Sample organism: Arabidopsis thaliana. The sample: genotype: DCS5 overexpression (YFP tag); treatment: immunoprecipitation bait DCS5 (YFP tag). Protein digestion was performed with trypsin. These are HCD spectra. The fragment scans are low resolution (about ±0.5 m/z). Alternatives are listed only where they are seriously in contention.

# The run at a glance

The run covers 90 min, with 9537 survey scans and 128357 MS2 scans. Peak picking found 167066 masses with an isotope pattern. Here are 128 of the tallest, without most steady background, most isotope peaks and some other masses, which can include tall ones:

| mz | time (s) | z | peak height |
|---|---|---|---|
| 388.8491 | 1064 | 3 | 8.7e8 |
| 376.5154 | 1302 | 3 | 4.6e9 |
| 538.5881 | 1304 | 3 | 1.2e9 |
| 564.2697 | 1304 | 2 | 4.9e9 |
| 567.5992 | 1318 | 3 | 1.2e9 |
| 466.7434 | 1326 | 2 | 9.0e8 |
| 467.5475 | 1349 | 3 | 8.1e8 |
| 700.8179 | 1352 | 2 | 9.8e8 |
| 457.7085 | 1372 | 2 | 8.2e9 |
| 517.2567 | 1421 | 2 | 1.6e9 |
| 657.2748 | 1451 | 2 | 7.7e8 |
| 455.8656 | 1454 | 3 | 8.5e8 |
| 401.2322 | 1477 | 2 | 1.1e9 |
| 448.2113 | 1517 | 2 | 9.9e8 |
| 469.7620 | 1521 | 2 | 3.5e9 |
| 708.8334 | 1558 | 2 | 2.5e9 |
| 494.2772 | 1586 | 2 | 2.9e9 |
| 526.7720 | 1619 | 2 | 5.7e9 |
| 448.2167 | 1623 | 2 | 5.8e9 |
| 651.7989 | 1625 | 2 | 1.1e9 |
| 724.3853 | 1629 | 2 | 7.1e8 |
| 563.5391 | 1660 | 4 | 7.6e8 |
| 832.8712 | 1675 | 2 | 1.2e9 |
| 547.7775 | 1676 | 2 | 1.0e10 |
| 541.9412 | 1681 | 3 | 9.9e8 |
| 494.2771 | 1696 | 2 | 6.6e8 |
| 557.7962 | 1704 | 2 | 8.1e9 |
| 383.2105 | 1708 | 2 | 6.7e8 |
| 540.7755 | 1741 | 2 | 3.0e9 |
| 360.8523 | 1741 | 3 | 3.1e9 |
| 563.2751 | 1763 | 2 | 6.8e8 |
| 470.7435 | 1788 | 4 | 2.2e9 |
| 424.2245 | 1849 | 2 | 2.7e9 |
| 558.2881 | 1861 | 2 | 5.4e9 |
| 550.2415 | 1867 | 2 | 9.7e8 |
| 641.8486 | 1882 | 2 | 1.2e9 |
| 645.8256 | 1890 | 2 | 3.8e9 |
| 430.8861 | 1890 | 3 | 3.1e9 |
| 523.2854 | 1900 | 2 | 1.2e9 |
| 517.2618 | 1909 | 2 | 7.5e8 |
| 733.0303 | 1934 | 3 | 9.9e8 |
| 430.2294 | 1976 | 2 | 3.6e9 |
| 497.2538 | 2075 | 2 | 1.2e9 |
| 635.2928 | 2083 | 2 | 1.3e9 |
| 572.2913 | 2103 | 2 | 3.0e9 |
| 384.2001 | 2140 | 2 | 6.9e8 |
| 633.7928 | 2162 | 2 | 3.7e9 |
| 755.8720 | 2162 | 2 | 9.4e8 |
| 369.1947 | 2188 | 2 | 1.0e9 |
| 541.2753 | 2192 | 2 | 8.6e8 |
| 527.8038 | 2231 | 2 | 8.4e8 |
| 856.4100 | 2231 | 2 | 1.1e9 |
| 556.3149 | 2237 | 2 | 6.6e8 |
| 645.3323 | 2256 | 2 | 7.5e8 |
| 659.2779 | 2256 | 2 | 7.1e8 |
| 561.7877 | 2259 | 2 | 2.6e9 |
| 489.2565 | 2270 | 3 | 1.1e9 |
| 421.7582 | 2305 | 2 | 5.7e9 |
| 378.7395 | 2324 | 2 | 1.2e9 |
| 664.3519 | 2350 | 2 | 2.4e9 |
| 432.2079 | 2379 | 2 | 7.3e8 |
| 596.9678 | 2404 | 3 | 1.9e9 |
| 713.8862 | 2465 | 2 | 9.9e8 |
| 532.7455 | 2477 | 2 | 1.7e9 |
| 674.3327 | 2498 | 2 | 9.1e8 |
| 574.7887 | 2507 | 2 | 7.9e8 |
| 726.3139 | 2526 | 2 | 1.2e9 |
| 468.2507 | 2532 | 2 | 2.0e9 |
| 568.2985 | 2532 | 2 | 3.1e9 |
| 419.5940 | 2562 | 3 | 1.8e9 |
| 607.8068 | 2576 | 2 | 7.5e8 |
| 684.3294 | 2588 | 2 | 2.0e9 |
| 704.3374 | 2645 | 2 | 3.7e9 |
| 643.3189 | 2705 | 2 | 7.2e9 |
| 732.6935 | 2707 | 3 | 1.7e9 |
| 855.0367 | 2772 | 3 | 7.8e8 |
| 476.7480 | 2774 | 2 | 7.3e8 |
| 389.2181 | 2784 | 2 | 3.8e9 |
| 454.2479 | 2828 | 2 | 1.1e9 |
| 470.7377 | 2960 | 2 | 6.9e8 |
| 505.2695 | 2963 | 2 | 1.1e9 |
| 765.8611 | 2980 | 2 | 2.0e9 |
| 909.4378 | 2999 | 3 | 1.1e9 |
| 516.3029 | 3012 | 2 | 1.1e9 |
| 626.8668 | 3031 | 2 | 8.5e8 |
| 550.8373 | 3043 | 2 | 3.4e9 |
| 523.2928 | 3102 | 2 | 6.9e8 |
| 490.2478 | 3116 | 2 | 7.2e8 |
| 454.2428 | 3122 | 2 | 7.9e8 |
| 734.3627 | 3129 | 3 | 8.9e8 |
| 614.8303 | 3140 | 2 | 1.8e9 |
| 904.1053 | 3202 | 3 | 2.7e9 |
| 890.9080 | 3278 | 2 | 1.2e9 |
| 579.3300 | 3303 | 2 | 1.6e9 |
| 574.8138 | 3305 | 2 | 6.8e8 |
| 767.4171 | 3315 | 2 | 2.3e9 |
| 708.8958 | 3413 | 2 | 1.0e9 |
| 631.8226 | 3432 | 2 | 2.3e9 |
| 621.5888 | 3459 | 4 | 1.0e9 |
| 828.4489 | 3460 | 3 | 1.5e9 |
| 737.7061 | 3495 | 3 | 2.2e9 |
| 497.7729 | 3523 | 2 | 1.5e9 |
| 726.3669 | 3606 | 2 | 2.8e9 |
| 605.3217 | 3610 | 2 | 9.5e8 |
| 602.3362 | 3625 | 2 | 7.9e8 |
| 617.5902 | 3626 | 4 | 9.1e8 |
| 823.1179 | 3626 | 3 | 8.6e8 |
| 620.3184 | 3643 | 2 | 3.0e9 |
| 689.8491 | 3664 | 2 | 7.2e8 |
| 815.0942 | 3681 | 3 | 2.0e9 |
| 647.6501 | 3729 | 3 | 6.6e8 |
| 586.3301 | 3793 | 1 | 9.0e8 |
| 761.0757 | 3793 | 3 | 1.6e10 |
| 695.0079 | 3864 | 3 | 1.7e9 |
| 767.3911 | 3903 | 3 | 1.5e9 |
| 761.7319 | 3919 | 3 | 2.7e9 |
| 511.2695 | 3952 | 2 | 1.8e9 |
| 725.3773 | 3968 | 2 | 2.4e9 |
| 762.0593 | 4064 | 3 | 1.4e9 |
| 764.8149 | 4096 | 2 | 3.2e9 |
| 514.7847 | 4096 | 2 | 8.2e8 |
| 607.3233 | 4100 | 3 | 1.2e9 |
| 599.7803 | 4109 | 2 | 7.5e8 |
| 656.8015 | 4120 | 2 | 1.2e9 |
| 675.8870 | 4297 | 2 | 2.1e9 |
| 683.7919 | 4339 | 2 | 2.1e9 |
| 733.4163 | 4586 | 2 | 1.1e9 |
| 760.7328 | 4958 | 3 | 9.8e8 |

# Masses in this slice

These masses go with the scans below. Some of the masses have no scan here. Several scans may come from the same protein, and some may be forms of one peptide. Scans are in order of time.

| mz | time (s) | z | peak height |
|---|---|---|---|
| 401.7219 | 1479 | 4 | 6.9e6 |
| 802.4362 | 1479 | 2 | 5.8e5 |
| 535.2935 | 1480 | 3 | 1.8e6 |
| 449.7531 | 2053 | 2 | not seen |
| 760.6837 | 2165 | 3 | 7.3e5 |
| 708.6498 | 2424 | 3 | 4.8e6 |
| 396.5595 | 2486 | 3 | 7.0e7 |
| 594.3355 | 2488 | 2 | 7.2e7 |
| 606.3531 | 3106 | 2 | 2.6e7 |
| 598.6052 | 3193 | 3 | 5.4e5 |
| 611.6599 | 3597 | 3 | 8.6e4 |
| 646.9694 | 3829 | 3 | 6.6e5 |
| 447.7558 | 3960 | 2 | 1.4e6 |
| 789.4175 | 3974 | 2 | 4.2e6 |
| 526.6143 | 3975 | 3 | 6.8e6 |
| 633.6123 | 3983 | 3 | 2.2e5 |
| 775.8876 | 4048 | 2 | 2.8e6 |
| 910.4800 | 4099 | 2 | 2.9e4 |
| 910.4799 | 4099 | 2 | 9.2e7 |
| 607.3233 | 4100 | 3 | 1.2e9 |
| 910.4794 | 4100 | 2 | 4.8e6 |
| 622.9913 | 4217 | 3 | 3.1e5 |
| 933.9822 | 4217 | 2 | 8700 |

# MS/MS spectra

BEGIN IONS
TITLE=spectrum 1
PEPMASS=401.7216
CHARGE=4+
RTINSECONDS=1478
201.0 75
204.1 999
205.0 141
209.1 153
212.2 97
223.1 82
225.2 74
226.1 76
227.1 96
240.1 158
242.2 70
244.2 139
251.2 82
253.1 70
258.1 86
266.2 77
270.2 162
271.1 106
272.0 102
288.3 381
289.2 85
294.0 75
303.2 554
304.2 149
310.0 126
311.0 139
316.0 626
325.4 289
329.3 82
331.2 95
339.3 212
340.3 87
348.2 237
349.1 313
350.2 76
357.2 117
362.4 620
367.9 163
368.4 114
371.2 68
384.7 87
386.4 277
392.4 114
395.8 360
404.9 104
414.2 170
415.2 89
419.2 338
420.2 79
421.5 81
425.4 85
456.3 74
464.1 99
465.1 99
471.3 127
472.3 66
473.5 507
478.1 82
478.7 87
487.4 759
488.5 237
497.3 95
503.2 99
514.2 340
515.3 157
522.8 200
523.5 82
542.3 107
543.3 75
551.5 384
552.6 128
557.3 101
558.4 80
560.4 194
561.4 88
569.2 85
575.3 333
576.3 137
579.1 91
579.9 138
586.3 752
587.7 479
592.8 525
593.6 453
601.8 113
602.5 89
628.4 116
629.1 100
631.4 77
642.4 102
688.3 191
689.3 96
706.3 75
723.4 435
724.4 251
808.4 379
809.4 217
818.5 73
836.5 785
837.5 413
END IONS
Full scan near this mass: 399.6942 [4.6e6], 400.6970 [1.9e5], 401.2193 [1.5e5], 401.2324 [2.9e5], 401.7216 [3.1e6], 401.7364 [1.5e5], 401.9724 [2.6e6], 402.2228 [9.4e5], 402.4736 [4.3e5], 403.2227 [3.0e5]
Best match: RLSGGDHIHAGTVVGK
Probability correct: 99%
Protein: Ribulose bisphosphate carboxylase large chain (rbcL, O03042)
Explained peaks: {"204.1": "y2", "242.2": "a2", "253.1": "b2-NH3", "270.2": "b2", "303.2": "y3", "329.3": "a3", "349.1": "b10³⁺", "357.2": "b3", "362.4": "b7²⁺", "384.7": "y8²⁺", "414.2": "b4", "419.2": "b8²⁺", "471.3": "b5", "487.4": "b9²⁺", "503.2": "y5", "522.8": "b10²⁺", "542.3": "y6-H2O or b11-H2O²⁺", "551.5": "b11²⁺", "560.4": "y6", "561.4": "y6 iso1", "586.3": "b6", "601.8": "b12²⁺", "631.4": "y7", "706.3": "b7-NH3", "723.4": "b7", "818.5": "b8-H2O", "836.5": "b8", "837.5": "b8 iso1"}

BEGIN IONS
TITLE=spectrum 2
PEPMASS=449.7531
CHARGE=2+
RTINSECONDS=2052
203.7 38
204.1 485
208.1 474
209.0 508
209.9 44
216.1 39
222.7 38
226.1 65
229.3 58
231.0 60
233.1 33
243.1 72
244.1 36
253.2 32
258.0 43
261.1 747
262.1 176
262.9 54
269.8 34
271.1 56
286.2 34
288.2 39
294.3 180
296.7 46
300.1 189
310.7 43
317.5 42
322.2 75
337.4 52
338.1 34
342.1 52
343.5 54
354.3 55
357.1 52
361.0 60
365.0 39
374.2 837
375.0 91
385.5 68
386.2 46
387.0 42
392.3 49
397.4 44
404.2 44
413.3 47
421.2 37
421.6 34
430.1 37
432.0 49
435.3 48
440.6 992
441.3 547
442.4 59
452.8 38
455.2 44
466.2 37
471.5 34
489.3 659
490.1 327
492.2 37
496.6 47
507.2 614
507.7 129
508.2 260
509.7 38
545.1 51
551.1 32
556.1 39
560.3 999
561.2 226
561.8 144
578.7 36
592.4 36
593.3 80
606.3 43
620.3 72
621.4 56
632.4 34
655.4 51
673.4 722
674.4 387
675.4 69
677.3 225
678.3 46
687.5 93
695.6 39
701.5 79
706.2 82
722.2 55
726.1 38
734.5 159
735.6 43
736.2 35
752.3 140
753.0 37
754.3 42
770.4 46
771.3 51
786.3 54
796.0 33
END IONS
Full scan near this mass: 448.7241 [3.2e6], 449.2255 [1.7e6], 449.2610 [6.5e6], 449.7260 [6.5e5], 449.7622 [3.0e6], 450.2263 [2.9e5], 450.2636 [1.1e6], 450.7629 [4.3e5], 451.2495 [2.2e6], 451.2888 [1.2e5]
Best match: QPLADIGGK
Probability correct: 99%
Protein: Porphobilinogen deaminase, chloroplastic (HEMC, Q43316)
Explained peaks: {"204.1": "y2", "208.1": "b2-H2O", "209.0": "b2-NH3", "226.1": "b2", "243.1": "y3-H2O", "261.1": "y3", "322.2": "b3-NH3", "374.2": "y4", "392.3": "b4-H2O", "440.6": "precursor-H2O²⁺", "489.3": "y5", "507.2": "b5-H2O", "560.3": "y6", "561.2": "y6 iso1", "620.3": "b6-H2O", "655.4": "y7-H2O", "673.4": "y7", "674.4": "y7 iso1", "677.3": "b7-H2O", "734.5": "b8-H2O", "735.6": "b8-H2O iso1", "752.3": "b8", "770.4": "y8"}

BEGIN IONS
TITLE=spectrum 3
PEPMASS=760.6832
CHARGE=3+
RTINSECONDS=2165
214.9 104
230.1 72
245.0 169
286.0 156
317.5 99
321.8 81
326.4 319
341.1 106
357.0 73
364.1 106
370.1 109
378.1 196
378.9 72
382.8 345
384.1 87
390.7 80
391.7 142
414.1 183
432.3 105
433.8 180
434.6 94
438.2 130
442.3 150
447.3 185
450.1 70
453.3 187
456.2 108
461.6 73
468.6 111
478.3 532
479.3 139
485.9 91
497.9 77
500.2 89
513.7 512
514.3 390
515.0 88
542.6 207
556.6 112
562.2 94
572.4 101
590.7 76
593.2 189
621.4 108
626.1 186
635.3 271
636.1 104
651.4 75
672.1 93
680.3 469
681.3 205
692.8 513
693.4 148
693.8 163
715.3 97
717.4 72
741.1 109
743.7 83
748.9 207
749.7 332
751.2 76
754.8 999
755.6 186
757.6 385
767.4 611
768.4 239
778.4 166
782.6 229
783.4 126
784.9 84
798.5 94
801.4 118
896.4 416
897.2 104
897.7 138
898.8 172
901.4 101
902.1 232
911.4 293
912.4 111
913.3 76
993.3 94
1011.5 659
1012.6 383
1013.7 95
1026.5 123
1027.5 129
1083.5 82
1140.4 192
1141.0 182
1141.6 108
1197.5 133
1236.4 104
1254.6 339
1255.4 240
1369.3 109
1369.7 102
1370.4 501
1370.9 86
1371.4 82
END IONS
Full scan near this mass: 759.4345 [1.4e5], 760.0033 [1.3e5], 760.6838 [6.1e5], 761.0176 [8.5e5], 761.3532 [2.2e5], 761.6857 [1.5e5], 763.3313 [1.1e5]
Best match: REKGPTLEDGGEDESSDGFVR
Probability correct: 99%
Protein: Protein FATTY ACID EXPORT 3, chloroplastic (FAX3, Q9ZVH7)
Explained peaks: {"286.0": "b2", "391.7": "b7²⁺", "414.1": "b3", "453.3": "b4-H2O", "478.3": "y4", "479.3": "y4 iso1", "513.7": "b9²⁺", "542.6": "b10²⁺", "593.2": "y5", "635.3": "b12²⁺", "651.4": "b6-H2O", "680.3": "y6", "681.3": "y6 iso1", "692.8": "b13²⁺", "749.7": "y14²⁺", "754.8": "precursor-H2O³⁺", "757.6": "b14²⁺", "767.4": "y7", "768.4": "y7 iso1", "782.6": "b7", "783.4": "b7 iso1", "896.4": "y8", "897.2": "y8 iso1", "902.1": "b17²⁺", "911.4": "b8", "912.4": "b8 iso1", "1011.5": "y9", "1012.6": "y9 iso1", "1026.5": "b9", "1083.5": "b10", "1197.5": "y11", "1254.6": "y12", "1255.4": "y12 iso1", "1369.7": "y13"}

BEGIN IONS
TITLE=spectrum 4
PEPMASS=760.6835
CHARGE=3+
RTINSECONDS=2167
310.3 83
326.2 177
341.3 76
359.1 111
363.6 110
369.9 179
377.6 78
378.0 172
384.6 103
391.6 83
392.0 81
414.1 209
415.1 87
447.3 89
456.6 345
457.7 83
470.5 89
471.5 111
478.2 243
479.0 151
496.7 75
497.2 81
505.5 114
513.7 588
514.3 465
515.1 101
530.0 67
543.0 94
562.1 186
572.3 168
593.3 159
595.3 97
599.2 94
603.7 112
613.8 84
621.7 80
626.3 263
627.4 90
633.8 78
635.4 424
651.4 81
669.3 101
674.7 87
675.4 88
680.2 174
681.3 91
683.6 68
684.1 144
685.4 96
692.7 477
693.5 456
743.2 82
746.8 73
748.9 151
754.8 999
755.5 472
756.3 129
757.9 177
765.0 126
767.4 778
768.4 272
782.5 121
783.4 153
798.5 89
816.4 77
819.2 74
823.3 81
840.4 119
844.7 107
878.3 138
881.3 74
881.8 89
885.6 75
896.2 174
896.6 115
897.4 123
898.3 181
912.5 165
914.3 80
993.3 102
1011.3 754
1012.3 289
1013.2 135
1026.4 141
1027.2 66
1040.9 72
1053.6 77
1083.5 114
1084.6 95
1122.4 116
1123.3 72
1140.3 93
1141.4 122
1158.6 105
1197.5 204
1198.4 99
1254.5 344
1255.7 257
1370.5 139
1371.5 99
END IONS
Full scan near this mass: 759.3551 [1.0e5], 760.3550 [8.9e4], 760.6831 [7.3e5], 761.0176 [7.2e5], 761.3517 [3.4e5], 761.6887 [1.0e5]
The same precursor as scan 3 and at about the same time. Shared peaks include scan 3's y4, y5, y6, y7, y8, y9, y11 and y12.
Best match: REKGPTLEDGGEDESSDGFVR
Probability correct: 99%
Protein: Protein FATTY ACID EXPORT 3, chloroplastic (FAX3, Q9ZVH7)
Explained peaks: {"391.6": "b7²⁺", "414.1": "b3", "478.2": "y4", "513.7": "b9²⁺", "593.3": "y5", "599.2": "y11²⁺", "635.4": "b12²⁺", "669.3": "b6", "680.2": "y6", "681.3": "y6 iso1", "685.4": "y13²⁺", "692.7": "b13²⁺", "754.8": "precursor-H2O³⁺", "767.4": "y7", "768.4": "y7 iso1", "782.5": "b7", "878.3": "y8-H2O", "896.2": "y8", "1011.3": "y9", "1012.3": "y9 iso1", "1026.4": "b9", "1083.5": "b10", "1084.6": "b10 iso1", "1140.3": "y10 or b11", "1197.5": "y11", "1198.4": "y11 iso1", "1254.5": "y12", "1255.7": "y12 iso1"}

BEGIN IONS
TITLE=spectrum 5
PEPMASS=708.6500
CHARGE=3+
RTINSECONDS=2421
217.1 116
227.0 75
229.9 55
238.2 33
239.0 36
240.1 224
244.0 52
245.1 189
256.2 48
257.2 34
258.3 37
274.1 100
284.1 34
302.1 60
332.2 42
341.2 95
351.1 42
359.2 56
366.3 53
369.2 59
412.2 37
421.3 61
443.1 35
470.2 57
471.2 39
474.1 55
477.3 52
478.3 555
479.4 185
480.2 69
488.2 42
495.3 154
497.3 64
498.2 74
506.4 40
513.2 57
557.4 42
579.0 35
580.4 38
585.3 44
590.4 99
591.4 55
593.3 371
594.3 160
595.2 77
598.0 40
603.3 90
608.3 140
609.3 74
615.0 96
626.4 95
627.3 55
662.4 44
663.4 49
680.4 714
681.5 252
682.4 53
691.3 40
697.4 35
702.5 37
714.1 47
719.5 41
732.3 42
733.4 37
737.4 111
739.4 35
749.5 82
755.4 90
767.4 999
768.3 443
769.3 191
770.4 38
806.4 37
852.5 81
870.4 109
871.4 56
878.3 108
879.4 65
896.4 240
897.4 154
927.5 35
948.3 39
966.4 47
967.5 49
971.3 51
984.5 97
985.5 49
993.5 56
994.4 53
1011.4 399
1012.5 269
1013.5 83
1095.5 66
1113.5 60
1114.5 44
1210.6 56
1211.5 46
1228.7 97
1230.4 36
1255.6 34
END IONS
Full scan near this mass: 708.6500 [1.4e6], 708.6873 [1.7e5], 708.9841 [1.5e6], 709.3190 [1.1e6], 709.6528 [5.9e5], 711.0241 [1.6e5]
Against scan 3, this peptide measures about 156.10 Da lighter. Recurring here: that scan's y4, y5, y6, y7, y8 and y9. Moved by the same mass: scan 3's b3 to 258.3 (b2 here), b7 to 626.4 (b6 here), b8 to 755.4 (b7 here), b9 to 870.4 (b8 here), b10 to 927.5 (b9 here).
Best match: EKGPTLEDGGEDESSDGFVR
Probability correct: 99%
Protein: Protein FATTY ACID EXPORT 3, chloroplastic (FAX3, Q9ZVH7)
Explained peaks: {"240.1": "b2-H2O", "256.2": "y2-H2O", "258.3": "b2", "274.1": "y2", "412.2": "b4", "421.3": "y3", "478.3": "y4", "479.4": "y4 iso1", "495.3": "b5-H2O", "513.2": "b5", "590.4": "y11-H2O²⁺", "593.3": "y5", "594.3": "y5 iso1", "608.3": "b6-H2O", "609.3": "b6-H2O iso1", "615.0": "b12²⁺", "626.4": "b6", "680.4": "y6", "681.5": "y6 iso1", "737.4": "b7-H2O", "755.4": "b7", "767.4": "y7", "768.3": "y7 iso1", "806.4": "y15²⁺", "852.5": "b17²⁺ or b8-H2O", "870.4": "b8", "871.4": "b8 iso1", "878.3": "y8-H2O", "896.4": "y8", "897.4": "y8 iso1", "927.5": "b9", "984.5": "b10", "985.5": "b10 iso1", "1011.4": "y9", "1012.5": "y9 iso1", "1095.5": "b11-H2O", "1113.5": "b11", "1114.5": "b11 iso1", "1228.7": "b12"}

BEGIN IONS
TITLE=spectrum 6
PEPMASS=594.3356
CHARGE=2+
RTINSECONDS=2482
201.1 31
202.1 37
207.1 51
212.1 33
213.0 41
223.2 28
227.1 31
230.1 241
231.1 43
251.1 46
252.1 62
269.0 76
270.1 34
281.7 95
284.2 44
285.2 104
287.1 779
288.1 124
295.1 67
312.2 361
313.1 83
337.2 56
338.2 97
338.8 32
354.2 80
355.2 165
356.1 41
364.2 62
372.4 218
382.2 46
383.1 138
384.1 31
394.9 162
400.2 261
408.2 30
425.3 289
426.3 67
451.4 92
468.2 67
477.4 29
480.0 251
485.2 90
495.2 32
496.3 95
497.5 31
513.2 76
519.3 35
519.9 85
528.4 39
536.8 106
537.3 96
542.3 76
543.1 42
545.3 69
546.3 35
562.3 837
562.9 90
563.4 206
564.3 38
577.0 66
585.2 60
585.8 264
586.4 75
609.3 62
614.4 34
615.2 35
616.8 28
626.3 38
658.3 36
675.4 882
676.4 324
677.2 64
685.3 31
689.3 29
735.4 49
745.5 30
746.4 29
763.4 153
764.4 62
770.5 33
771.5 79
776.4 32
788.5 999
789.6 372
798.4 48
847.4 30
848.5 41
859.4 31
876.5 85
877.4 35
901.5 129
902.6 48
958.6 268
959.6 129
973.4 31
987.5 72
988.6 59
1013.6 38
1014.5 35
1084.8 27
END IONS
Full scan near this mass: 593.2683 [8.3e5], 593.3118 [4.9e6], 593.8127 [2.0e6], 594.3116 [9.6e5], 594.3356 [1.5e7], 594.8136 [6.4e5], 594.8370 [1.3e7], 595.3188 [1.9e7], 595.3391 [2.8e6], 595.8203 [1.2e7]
Best match: DNGLLLHIHR
Probability correct: 99%
Protein: Ribulose bisphosphate carboxylase large chain (rbcL, O03042)
Explained peaks: {"202.1": "a2", "212.1": "b2-H2O", "213.0": "b2-NH3", "230.1": "b2", "269.0": "b3-H2O", "287.1": "b3", "295.1": "y2-NH3", "312.2": "y2", "338.2": "y5²⁺", "382.2": "b4-H2O", "383.1": "b4-NH3", "384.1": "b4-NH3 iso1", "394.9": "y6²⁺", "400.2": "b4", "408.2": "y3-NH3", "425.3": "y3", "426.3": "y3 iso1", "451.4": "y7²⁺", "480.0": "y8²⁺", "495.2": "b5-H2O", "513.2": "b5", "536.8": "y9²⁺", "545.3": "y4-NH3", "562.3": "y4", "609.3": "b6-NH3", "626.3": "b6", "658.3": "y5-NH3", "675.4": "y5", "676.4": "y5 iso1", "735.4": "a7", "745.5": "b7-H2O", "763.4": "b7", "764.4": "b7 iso1", "771.5": "y6-NH3", "788.5": "y6", "789.6": "y6 iso1", "848.5": "a8", "859.4": "b8-NH3", "876.5": "b8", "877.4": "b8 iso1", "901.5": "y7", "902.6": "y7 iso1", "958.6": "y8", "959.6": "y8 iso1", "1013.6": "b9"}

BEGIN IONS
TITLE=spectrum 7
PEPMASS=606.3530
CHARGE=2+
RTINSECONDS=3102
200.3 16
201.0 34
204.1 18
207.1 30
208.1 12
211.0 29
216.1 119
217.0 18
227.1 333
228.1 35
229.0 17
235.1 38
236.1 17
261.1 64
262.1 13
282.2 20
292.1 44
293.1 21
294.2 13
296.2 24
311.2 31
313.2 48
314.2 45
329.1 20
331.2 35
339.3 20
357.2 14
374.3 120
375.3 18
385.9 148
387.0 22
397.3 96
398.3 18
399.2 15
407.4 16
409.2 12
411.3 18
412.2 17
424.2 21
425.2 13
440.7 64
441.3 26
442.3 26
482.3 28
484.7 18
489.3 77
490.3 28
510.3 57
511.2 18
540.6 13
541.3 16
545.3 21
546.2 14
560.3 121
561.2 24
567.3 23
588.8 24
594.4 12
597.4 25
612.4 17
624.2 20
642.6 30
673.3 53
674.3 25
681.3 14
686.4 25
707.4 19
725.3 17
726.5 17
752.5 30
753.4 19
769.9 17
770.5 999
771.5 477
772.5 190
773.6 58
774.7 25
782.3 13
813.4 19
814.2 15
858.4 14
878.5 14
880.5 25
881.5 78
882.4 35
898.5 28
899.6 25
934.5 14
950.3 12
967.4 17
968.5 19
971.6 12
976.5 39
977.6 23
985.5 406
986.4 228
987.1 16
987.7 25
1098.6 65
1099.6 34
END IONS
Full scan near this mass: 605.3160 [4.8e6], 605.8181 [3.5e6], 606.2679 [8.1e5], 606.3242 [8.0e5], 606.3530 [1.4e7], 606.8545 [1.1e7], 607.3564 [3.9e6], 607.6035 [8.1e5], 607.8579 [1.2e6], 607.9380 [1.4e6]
Compared with scan 2, the neutral mass is about 313.20 Da heavier. The peaks in common include scan 2's y3, y4, y5, y6, y7 and y8.
Best match: ILSQPLADIGGK
Probability correct: 99%
Protein: Porphobilinogen deaminase, chloroplastic (HEMC, Q43316)
Explained peaks: {"227.1": "b2", "261.1": "y3", "296.2": "b3-H2O", "314.2": "b3", "374.3": "y4", "375.3": "y4 iso1", "385.9": "y8²⁺", "424.2": "b4-H2O", "489.3": "y5", "490.3": "y5 iso1", "560.3": "y6", "561.2": "y6 iso1", "597.4": "precursor-H2O²⁺", "673.3": "y7", "674.3": "y7 iso1", "752.5": "y8-H2O", "770.5": "y8", "771.5": "y8 iso1", "880.5": "y9-H2O", "881.5": "y9-NH3", "882.4": "y9-NH3 iso1", "898.5": "y9", "985.5": "y10", "986.4": "y10 iso1", "1098.6": "y11", "1099.6": "y11 iso1"}

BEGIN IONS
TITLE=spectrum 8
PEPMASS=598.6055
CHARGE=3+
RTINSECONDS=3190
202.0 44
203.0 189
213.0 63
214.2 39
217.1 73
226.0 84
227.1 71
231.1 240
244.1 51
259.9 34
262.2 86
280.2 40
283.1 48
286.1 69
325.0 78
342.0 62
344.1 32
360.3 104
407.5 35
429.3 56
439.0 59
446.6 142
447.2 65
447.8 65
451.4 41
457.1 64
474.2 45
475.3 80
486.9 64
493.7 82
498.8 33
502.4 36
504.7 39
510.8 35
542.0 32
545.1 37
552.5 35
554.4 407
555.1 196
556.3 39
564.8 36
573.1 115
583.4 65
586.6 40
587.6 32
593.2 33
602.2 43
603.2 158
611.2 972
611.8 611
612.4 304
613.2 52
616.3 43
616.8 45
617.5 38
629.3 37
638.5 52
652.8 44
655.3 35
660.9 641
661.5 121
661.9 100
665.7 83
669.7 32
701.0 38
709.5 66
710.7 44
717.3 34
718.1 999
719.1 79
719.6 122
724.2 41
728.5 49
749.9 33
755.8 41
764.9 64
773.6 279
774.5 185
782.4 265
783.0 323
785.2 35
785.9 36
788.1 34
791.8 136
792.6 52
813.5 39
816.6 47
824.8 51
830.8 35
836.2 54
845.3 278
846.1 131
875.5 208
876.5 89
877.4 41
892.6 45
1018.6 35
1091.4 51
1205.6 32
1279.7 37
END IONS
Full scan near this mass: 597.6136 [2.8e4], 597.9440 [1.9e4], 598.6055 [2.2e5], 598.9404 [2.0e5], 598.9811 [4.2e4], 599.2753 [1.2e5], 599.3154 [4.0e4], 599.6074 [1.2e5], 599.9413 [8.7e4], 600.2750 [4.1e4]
Best match: DDENVNSQPFMRWR
Probability correct: 99%
Protein: Ribulose bisphosphate carboxylase large chain (rbcL, O03042) (or a close relative)
Explained peaks: {"203.0": "a2", "231.1": "b2", "360.3": "b3", "474.2": "b4", "554.4": "y8²⁺", "573.1": "b5", "611.2": "y9²⁺", "660.9": "y10²⁺", "718.1": "y11²⁺", "773.6": "y12-H2O²⁺", "782.4": "y12²⁺", "875.5": "y6-NH3", "876.5": "y6-NH3 iso1", "892.6": "y6"}

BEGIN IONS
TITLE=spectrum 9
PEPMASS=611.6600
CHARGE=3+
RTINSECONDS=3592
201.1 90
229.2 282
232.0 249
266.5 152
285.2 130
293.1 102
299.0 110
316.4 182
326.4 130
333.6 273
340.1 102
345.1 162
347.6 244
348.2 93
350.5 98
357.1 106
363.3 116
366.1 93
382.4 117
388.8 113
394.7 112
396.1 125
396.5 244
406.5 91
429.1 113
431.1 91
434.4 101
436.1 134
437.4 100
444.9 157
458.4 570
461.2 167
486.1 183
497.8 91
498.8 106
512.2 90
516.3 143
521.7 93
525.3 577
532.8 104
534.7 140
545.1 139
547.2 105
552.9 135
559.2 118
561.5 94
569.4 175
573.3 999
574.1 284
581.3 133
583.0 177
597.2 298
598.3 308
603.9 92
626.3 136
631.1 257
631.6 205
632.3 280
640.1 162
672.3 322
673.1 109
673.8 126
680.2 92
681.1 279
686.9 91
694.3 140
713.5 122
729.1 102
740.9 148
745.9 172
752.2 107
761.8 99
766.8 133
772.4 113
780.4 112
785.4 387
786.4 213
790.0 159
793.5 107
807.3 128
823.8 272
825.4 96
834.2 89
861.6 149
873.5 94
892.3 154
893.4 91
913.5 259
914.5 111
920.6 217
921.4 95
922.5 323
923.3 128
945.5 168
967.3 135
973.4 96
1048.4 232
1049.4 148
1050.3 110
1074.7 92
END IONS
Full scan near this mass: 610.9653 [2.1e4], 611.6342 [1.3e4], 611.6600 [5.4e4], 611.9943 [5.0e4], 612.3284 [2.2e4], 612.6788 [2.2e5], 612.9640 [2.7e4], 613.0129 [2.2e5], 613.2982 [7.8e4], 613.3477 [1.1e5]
Best match: YRNYPPEQLVDIVAR
Probability correct: 99%
Protein: Elongator complex protein 3 (HAG3, Q93ZR1)
Explained peaks: {"345.1": "y3", "458.4": "y4", "521.7": "y9²⁺", "573.3": "y5", "574.1": "y5 iso1", "581.3": "b9²⁺", "597.2": "b4", "672.3": "y6", "694.3": "b5", "785.4": "y7", "786.4": "y7 iso1", "913.5": "y8", "914.5": "y8 iso1", "1048.4": "b8", "1049.4": "b8 iso1"}

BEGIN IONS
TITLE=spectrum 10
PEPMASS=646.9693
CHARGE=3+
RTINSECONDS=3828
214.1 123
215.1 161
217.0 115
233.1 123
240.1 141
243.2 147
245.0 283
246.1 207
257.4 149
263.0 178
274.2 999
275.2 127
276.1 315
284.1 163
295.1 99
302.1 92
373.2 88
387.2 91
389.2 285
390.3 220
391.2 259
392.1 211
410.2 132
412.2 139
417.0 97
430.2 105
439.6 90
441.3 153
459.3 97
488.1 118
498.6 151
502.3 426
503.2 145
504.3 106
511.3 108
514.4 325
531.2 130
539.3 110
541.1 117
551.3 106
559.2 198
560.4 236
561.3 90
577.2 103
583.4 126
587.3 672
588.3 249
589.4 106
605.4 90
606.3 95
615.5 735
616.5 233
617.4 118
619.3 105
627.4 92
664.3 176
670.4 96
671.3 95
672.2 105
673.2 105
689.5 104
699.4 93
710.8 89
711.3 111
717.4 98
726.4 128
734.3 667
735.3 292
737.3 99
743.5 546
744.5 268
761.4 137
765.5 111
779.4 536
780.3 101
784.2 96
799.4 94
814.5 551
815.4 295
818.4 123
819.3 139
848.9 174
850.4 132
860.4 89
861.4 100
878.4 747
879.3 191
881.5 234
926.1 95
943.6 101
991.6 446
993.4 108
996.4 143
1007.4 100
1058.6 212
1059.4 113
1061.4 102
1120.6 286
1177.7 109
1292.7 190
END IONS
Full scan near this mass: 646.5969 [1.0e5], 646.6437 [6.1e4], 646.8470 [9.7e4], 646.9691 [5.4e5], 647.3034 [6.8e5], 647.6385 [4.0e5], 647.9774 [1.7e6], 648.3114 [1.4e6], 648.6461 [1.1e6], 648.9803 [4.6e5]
Best match: M(+15.99)QDPVFM(+15.99)DEAQLIDVR
Probability correct: 99%
Protein: Rhodanese-like/PpiC domain-containing protein 12, chloroplastic (At5g19370, Q93WI0)
Explained peaks: {"274.2": "y2", "276.1": "b2", "373.2": "b3-H2O", "389.2": "y3", "391.2": "b3", "502.3": "y4", "503.2": "y4 iso1", "587.3": "b5", "588.3": "b5 iso1", "615.5": "y5", "616.5": "y5 iso1", "726.4": "y12²⁺ or y6-NH3", "734.3": "b6", "735.3": "b6 iso1", "743.5": "y6", "744.5": "y6 iso1", "814.5": "y7", "815.4": "y7 iso1", "943.6": "y8", "996.4": "b8", "1058.6": "y9", "1059.4": "y9 iso1"}

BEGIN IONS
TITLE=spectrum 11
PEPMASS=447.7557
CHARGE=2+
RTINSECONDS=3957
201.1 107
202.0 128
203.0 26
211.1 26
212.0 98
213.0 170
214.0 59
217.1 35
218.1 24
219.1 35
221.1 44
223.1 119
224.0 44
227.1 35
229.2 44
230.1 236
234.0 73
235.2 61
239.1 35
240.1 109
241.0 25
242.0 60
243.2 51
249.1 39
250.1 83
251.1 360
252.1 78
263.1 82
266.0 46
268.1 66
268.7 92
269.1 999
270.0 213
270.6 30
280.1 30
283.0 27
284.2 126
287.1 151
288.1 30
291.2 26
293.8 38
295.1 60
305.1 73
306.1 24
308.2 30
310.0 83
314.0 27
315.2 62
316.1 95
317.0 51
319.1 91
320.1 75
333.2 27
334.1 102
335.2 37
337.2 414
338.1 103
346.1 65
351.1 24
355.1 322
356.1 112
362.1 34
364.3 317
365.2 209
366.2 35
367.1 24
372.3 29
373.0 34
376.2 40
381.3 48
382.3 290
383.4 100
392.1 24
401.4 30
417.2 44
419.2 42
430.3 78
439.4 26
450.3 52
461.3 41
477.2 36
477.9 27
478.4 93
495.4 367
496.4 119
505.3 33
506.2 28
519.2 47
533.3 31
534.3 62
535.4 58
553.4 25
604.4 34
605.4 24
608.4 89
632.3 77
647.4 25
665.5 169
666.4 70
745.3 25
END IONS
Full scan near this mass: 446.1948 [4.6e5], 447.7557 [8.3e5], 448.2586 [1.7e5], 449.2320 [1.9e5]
Compared with scan 6, this peptide measures about 293.16 Da lighter. The peaks in common include that scan's b2 and b3. Shifted by that mass: that scan's y5 to 382.3 (y3 here), y6 to 495.4 (y4 here), y7 to 608.4 (y5 here), y8 to 665.5 (y6 here).
Best match: DNGLLLHI
Probability correct: 98%
Protein: Ribulose bisphosphate carboxylase large chain (rbcL, O03042)
Explained peaks: {"202.0": "a2", "212.0": "b2-H2O", "213.0": "b2-NH3", "230.1": "b2", "251.1": "y2-H2O", "269.1": "y2 or b3-H2O", "287.1": "b3", "364.3": "y3-H2O", "382.3": "y3", "383.4": "y3 iso1", "495.4": "y4", "496.4": "y4 iso1", "608.4": "y5", "665.5": "y6", "666.4": "y6 iso1"}

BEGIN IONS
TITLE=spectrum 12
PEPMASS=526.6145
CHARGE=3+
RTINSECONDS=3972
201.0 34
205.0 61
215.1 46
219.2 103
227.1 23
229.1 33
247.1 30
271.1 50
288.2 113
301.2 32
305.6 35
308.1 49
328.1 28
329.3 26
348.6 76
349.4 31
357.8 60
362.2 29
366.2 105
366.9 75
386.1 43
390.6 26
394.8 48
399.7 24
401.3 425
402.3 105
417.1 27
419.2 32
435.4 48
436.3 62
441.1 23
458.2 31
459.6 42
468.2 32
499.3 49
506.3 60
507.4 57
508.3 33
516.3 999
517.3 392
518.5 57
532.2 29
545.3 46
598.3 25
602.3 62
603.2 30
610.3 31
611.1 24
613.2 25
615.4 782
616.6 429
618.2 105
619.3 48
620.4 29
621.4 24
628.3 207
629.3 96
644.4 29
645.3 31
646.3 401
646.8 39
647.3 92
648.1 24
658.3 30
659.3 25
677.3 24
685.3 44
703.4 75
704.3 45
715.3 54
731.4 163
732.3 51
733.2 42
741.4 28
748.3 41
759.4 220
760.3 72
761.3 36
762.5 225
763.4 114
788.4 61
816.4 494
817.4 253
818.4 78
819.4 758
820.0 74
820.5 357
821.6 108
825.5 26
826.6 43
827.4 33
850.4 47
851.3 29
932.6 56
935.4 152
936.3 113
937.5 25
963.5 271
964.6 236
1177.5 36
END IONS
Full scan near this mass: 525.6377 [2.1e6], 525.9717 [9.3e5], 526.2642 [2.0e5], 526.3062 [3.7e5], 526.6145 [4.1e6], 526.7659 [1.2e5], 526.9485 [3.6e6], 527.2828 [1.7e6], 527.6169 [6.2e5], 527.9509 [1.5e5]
Best match: GDRESTLGFVDLLR
Probability correct: 99%
Protein: Ribulose bisphosphate carboxylase large chain (rbcL, O03042)
Explained peaks: {"288.2": "y2", "401.3": "y3", "402.3": "y3 iso1", "458.2": "b4", "499.3": "y4-NH3", "516.3": "y4", "545.3": "b5", "615.4": "y5", "618.2": "a6", "628.3": "b6-H2O", "646.3": "b6", "703.4": "y12²⁺", "731.4": "a7", "759.4": "b7", "760.3": "b7 iso1", "762.5": "y6", "763.4": "y6 iso1", "816.4": "b8", "817.4": "b8 iso1", "819.4": "y7", "932.6": "y8", "935.4": "a9", "963.5": "b9", "1177.5": "b11"}

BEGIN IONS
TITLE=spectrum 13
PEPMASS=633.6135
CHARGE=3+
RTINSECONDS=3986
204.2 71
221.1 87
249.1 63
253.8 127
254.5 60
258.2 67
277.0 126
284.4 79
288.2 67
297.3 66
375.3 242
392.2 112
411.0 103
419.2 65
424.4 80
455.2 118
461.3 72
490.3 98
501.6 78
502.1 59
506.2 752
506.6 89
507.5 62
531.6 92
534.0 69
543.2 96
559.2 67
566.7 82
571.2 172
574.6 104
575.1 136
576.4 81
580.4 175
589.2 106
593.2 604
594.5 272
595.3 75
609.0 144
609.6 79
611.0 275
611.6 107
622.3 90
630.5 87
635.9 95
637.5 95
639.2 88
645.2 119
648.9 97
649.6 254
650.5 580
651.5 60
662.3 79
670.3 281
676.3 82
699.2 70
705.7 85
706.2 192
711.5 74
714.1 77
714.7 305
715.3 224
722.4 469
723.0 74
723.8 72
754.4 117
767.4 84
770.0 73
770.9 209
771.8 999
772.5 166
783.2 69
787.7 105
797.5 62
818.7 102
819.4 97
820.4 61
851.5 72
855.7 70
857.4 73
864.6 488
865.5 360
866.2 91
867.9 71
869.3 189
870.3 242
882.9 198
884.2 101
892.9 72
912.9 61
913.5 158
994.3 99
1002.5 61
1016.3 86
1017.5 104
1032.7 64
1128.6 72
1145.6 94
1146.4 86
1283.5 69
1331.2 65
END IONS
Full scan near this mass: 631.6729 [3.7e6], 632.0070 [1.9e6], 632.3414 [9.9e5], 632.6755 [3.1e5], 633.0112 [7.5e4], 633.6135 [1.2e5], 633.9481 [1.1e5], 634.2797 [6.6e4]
Best match: DM(+15.99)ESFKEFFESPSFR
Probability correct: 99%
Protein: Elongator complex protein 3 (HAG3, Q93ZR1)
Explained peaks: {"253.8": "y4²⁺", "506.2": "y4", "506.6": "b8-H2O²⁺", "580.4": "b9-H2O²⁺", "589.2": "b9²⁺", "593.2": "y5", "637.5": "y10²⁺", "722.4": "y6", "754.4": "y12²⁺ or b6", "818.7": "y13²⁺", "869.3": "y7", "892.9": "y14²⁺", "1016.3": "y8", "1145.6": "y9", "1146.4": "y9 iso1"}

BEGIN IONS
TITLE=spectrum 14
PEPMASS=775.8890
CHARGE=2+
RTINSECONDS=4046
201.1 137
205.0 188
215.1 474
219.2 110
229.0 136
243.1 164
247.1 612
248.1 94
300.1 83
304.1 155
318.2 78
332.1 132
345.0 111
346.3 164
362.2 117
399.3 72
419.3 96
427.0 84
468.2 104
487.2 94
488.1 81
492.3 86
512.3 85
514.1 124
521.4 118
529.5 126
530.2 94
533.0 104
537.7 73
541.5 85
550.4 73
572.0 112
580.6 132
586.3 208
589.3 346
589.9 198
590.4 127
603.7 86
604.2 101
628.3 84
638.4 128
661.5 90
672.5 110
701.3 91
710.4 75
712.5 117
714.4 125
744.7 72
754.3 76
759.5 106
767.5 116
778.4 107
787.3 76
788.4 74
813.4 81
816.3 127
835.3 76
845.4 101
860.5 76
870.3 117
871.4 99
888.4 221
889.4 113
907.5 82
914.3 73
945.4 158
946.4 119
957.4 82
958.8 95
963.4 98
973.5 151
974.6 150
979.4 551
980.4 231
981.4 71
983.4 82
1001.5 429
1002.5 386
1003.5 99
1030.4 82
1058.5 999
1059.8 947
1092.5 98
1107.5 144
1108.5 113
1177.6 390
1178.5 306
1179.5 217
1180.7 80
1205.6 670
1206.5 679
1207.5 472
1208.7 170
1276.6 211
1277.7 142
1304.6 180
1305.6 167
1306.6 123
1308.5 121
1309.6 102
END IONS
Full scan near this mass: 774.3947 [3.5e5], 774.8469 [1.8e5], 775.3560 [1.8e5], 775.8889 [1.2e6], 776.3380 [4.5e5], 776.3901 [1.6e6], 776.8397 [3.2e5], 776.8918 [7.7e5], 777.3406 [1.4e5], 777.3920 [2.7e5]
Best match: LEGDRESTLGFVDL
Probability correct: 99%
Protein: Ribulose bisphosphate carboxylase large chain (rbcL, O03042)
Explained peaks: {"215.1": "a2", "243.1": "b2", "247.1": "y2", "300.1": "b3", "346.3": "y3", "550.4": "y5", "787.3": "b7", "860.5": "a8", "870.3": "b8-H2O", "888.4": "b8", "889.4": "b8 iso1", "980.4": "y9", "981.4": "y9 iso1", "983.4": "b9-H2O", "1001.5": "b9", "1058.5": "b10", "1205.6": "b11", "1304.6": "b12", "1305.6": "b12 iso1", "1308.5": "y12", "1309.6": "y12 iso1"}

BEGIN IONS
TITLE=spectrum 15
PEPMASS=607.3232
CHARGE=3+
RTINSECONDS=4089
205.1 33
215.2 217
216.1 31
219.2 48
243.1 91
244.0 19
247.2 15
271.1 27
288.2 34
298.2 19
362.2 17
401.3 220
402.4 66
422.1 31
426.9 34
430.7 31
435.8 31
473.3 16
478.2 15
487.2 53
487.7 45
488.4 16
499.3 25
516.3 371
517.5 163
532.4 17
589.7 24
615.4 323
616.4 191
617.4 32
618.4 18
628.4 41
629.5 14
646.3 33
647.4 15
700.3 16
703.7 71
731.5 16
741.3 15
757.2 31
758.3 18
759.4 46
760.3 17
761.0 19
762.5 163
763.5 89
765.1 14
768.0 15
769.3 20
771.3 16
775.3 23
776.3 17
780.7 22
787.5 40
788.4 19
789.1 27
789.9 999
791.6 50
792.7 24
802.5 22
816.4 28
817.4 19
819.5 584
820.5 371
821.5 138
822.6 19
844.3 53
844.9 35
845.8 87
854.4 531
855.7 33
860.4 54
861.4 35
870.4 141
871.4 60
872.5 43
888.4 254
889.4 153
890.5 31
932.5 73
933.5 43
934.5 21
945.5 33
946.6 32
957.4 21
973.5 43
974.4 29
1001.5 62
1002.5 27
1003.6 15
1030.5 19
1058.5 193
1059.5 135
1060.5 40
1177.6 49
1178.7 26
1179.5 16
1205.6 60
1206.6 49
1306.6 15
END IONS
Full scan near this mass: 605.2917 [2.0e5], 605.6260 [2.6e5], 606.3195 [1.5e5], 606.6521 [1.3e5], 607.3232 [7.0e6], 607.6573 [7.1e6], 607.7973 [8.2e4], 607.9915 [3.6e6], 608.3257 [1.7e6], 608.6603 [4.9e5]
Relative to scan 12, this peptide measures about 242.13 Da heavier. Recurring here: scan 12's y2, y3, y4, y5, y6, y7 and y8. Moved by the same mass: scan 12's b5 to 787.5 (b7 here), b6 to 888.4 (b8 here), b7 to 1001.5 (b9 here), b8 to 1058.5 (b10 here), b9 to 1205.6 (b11 here).
Best match: LEGDRESTLGFVDLLR
Probability correct: 99%
Protein: Ribulose bisphosphate carboxylase large chain (rbcL, O03042)
Explained peaks: {"215.2": "a2", "243.1": "b2", "288.2": "y2", "401.3": "y3", "402.4": "y3 iso1", "499.3": "y4-NH3", "516.3": "y4", "615.4": "y5", "759.4": "a7", "762.5": "y6", "763.5": "y6 iso1", "787.5": "b7", "788.4": "b7 iso1", "789.9": "y14²⁺", "802.5": "y7-NH3", "819.5": "y7", "820.5": "y7 iso1", "854.4": "y15²⁺", "870.4": "b8-H2O", "888.4": "b8", "889.4": "b8 iso1", "932.5": "y8", "933.5": "y8 iso1", "1001.5": "b9", "1002.5": "b9 iso1", "1058.5": "b10", "1059.5": "b10 iso1", "1205.6": "b11", "1206.6": "b11 iso1"}

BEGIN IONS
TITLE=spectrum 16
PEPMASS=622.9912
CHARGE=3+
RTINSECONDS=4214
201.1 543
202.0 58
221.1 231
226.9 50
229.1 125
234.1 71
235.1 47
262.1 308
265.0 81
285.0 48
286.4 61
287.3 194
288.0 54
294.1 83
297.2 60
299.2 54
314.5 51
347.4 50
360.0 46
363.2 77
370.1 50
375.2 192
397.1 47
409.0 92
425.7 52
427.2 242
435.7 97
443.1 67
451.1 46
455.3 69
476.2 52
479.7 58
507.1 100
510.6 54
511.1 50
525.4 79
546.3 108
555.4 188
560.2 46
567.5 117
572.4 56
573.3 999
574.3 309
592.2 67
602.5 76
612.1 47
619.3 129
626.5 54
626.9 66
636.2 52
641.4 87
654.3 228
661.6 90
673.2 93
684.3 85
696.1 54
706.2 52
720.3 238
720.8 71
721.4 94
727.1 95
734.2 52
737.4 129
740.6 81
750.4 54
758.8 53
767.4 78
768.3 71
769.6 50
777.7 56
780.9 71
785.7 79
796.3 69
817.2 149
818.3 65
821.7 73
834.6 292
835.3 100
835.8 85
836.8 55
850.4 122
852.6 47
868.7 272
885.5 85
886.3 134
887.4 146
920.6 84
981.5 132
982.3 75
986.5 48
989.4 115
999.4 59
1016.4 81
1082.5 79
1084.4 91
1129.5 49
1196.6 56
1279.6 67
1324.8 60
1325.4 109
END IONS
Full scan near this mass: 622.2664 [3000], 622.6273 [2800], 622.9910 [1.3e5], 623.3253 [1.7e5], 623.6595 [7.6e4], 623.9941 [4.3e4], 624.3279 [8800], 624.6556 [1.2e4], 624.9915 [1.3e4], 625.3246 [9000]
Best match: EVWKEITFNFPTIDK
Probability correct: 99%
Protein: Ribulose bisphosphate carboxylase large chain (rbcL, O03042)
Explained peaks: {"201.1": "a2", "229.1": "b2", "262.1": "y2", "287.3": "y5²⁺", "375.2": "y3", "476.2": "y4", "555.4": "y5-H2O", "573.3": "y5", "720.3": "y6", "727.1": "y12²⁺", "767.4": "b6-H2O", "834.6": "y7", "886.3": "b7", "981.5": "y8", "982.3": "y8 iso1", "1082.5": "y9", "1324.8": "y11"}

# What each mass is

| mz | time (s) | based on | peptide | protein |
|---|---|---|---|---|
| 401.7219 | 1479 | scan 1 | RLSGGDHIHAGTVVGK | rbcL |
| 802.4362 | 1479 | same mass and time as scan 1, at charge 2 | RLSGGDHIHAGTVVGK | rbcL |
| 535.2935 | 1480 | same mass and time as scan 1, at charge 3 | RLSGGDHIHAGTVVGK | rbcL |
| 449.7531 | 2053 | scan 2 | QPLADIGGK | HEMC |
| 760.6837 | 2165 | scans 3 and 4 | REKGPTLEDGGEDESSDGFVR | FAX3 |
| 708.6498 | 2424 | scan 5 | EKGPTLEDGGEDESSDGFVR | FAX3 |
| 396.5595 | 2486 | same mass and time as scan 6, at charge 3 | DNGLLLHIHR | rbcL |
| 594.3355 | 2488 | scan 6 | DNGLLLHIHR | rbcL |
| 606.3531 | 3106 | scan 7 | ILSQPLADIGGK | HEMC |
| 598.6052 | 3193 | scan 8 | DDENVNSQPFMRWR | rbcL (or a close relative) |
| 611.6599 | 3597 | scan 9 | YRNYPPEQLVDIVAR | HAG3 |
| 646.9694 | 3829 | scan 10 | M(+15.99)QDPVFM(+15.99)DEAQLIDVR | At5g19370 |
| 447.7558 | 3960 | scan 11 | DNGLLLHI | rbcL |
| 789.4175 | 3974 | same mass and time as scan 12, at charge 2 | GDRESTLGFVDLLR | rbcL |
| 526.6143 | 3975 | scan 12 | GDRESTLGFVDLLR | rbcL |
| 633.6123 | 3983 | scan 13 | DM(+15.99)ESFKEFFESPSFR | HAG3 |
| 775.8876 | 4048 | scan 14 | LEGDRESTLGFVDL | rbcL |
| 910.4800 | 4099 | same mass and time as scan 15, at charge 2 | LEGDRESTLGFVDLLR | rbcL |
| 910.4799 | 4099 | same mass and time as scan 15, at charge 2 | LEGDRESTLGFVDLLR | rbcL |
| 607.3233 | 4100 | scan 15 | LEGDRESTLGFVDLLR | rbcL |
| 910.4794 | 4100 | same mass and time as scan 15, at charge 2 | LEGDRESTLGFVDLLR | rbcL |
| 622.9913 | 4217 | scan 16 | EVWKEITFNFPTIDK | rbcL |
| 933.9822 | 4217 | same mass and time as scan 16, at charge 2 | EVWKEITFNFPTIDK | rbcL |

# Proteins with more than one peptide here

- Scans 1, 6, 8, 11, 12, 14, 15 and 16: 8 peptides of Ribulose bisphosphate carboxylase large chain (rbcL, O03042). These scans cover residues 202-215, 286-295, 319-350 and 460-474 of its 479 residues. 1 of the peptides could also come from a close relative.
- Scans 2 and 7: 2 peptides of Porphobilinogen deaminase, chloroplastic (HEMC, Q43316). These scans cover residues 121-132 of its 382 residues.
- Scans 3, 4 and 5: 2 peptides of Protein FATTY ACID EXPORT 3, chloroplastic (FAX3, Q9ZVH7). These scans cover residues 312-332 of its 335 residues.
- Scans 9 and 13: 2 peptides of Elongator complex protein 3 (HAG3, Q93ZR1). These scans cover residues 315-329 and 355-369 of its 565 residues.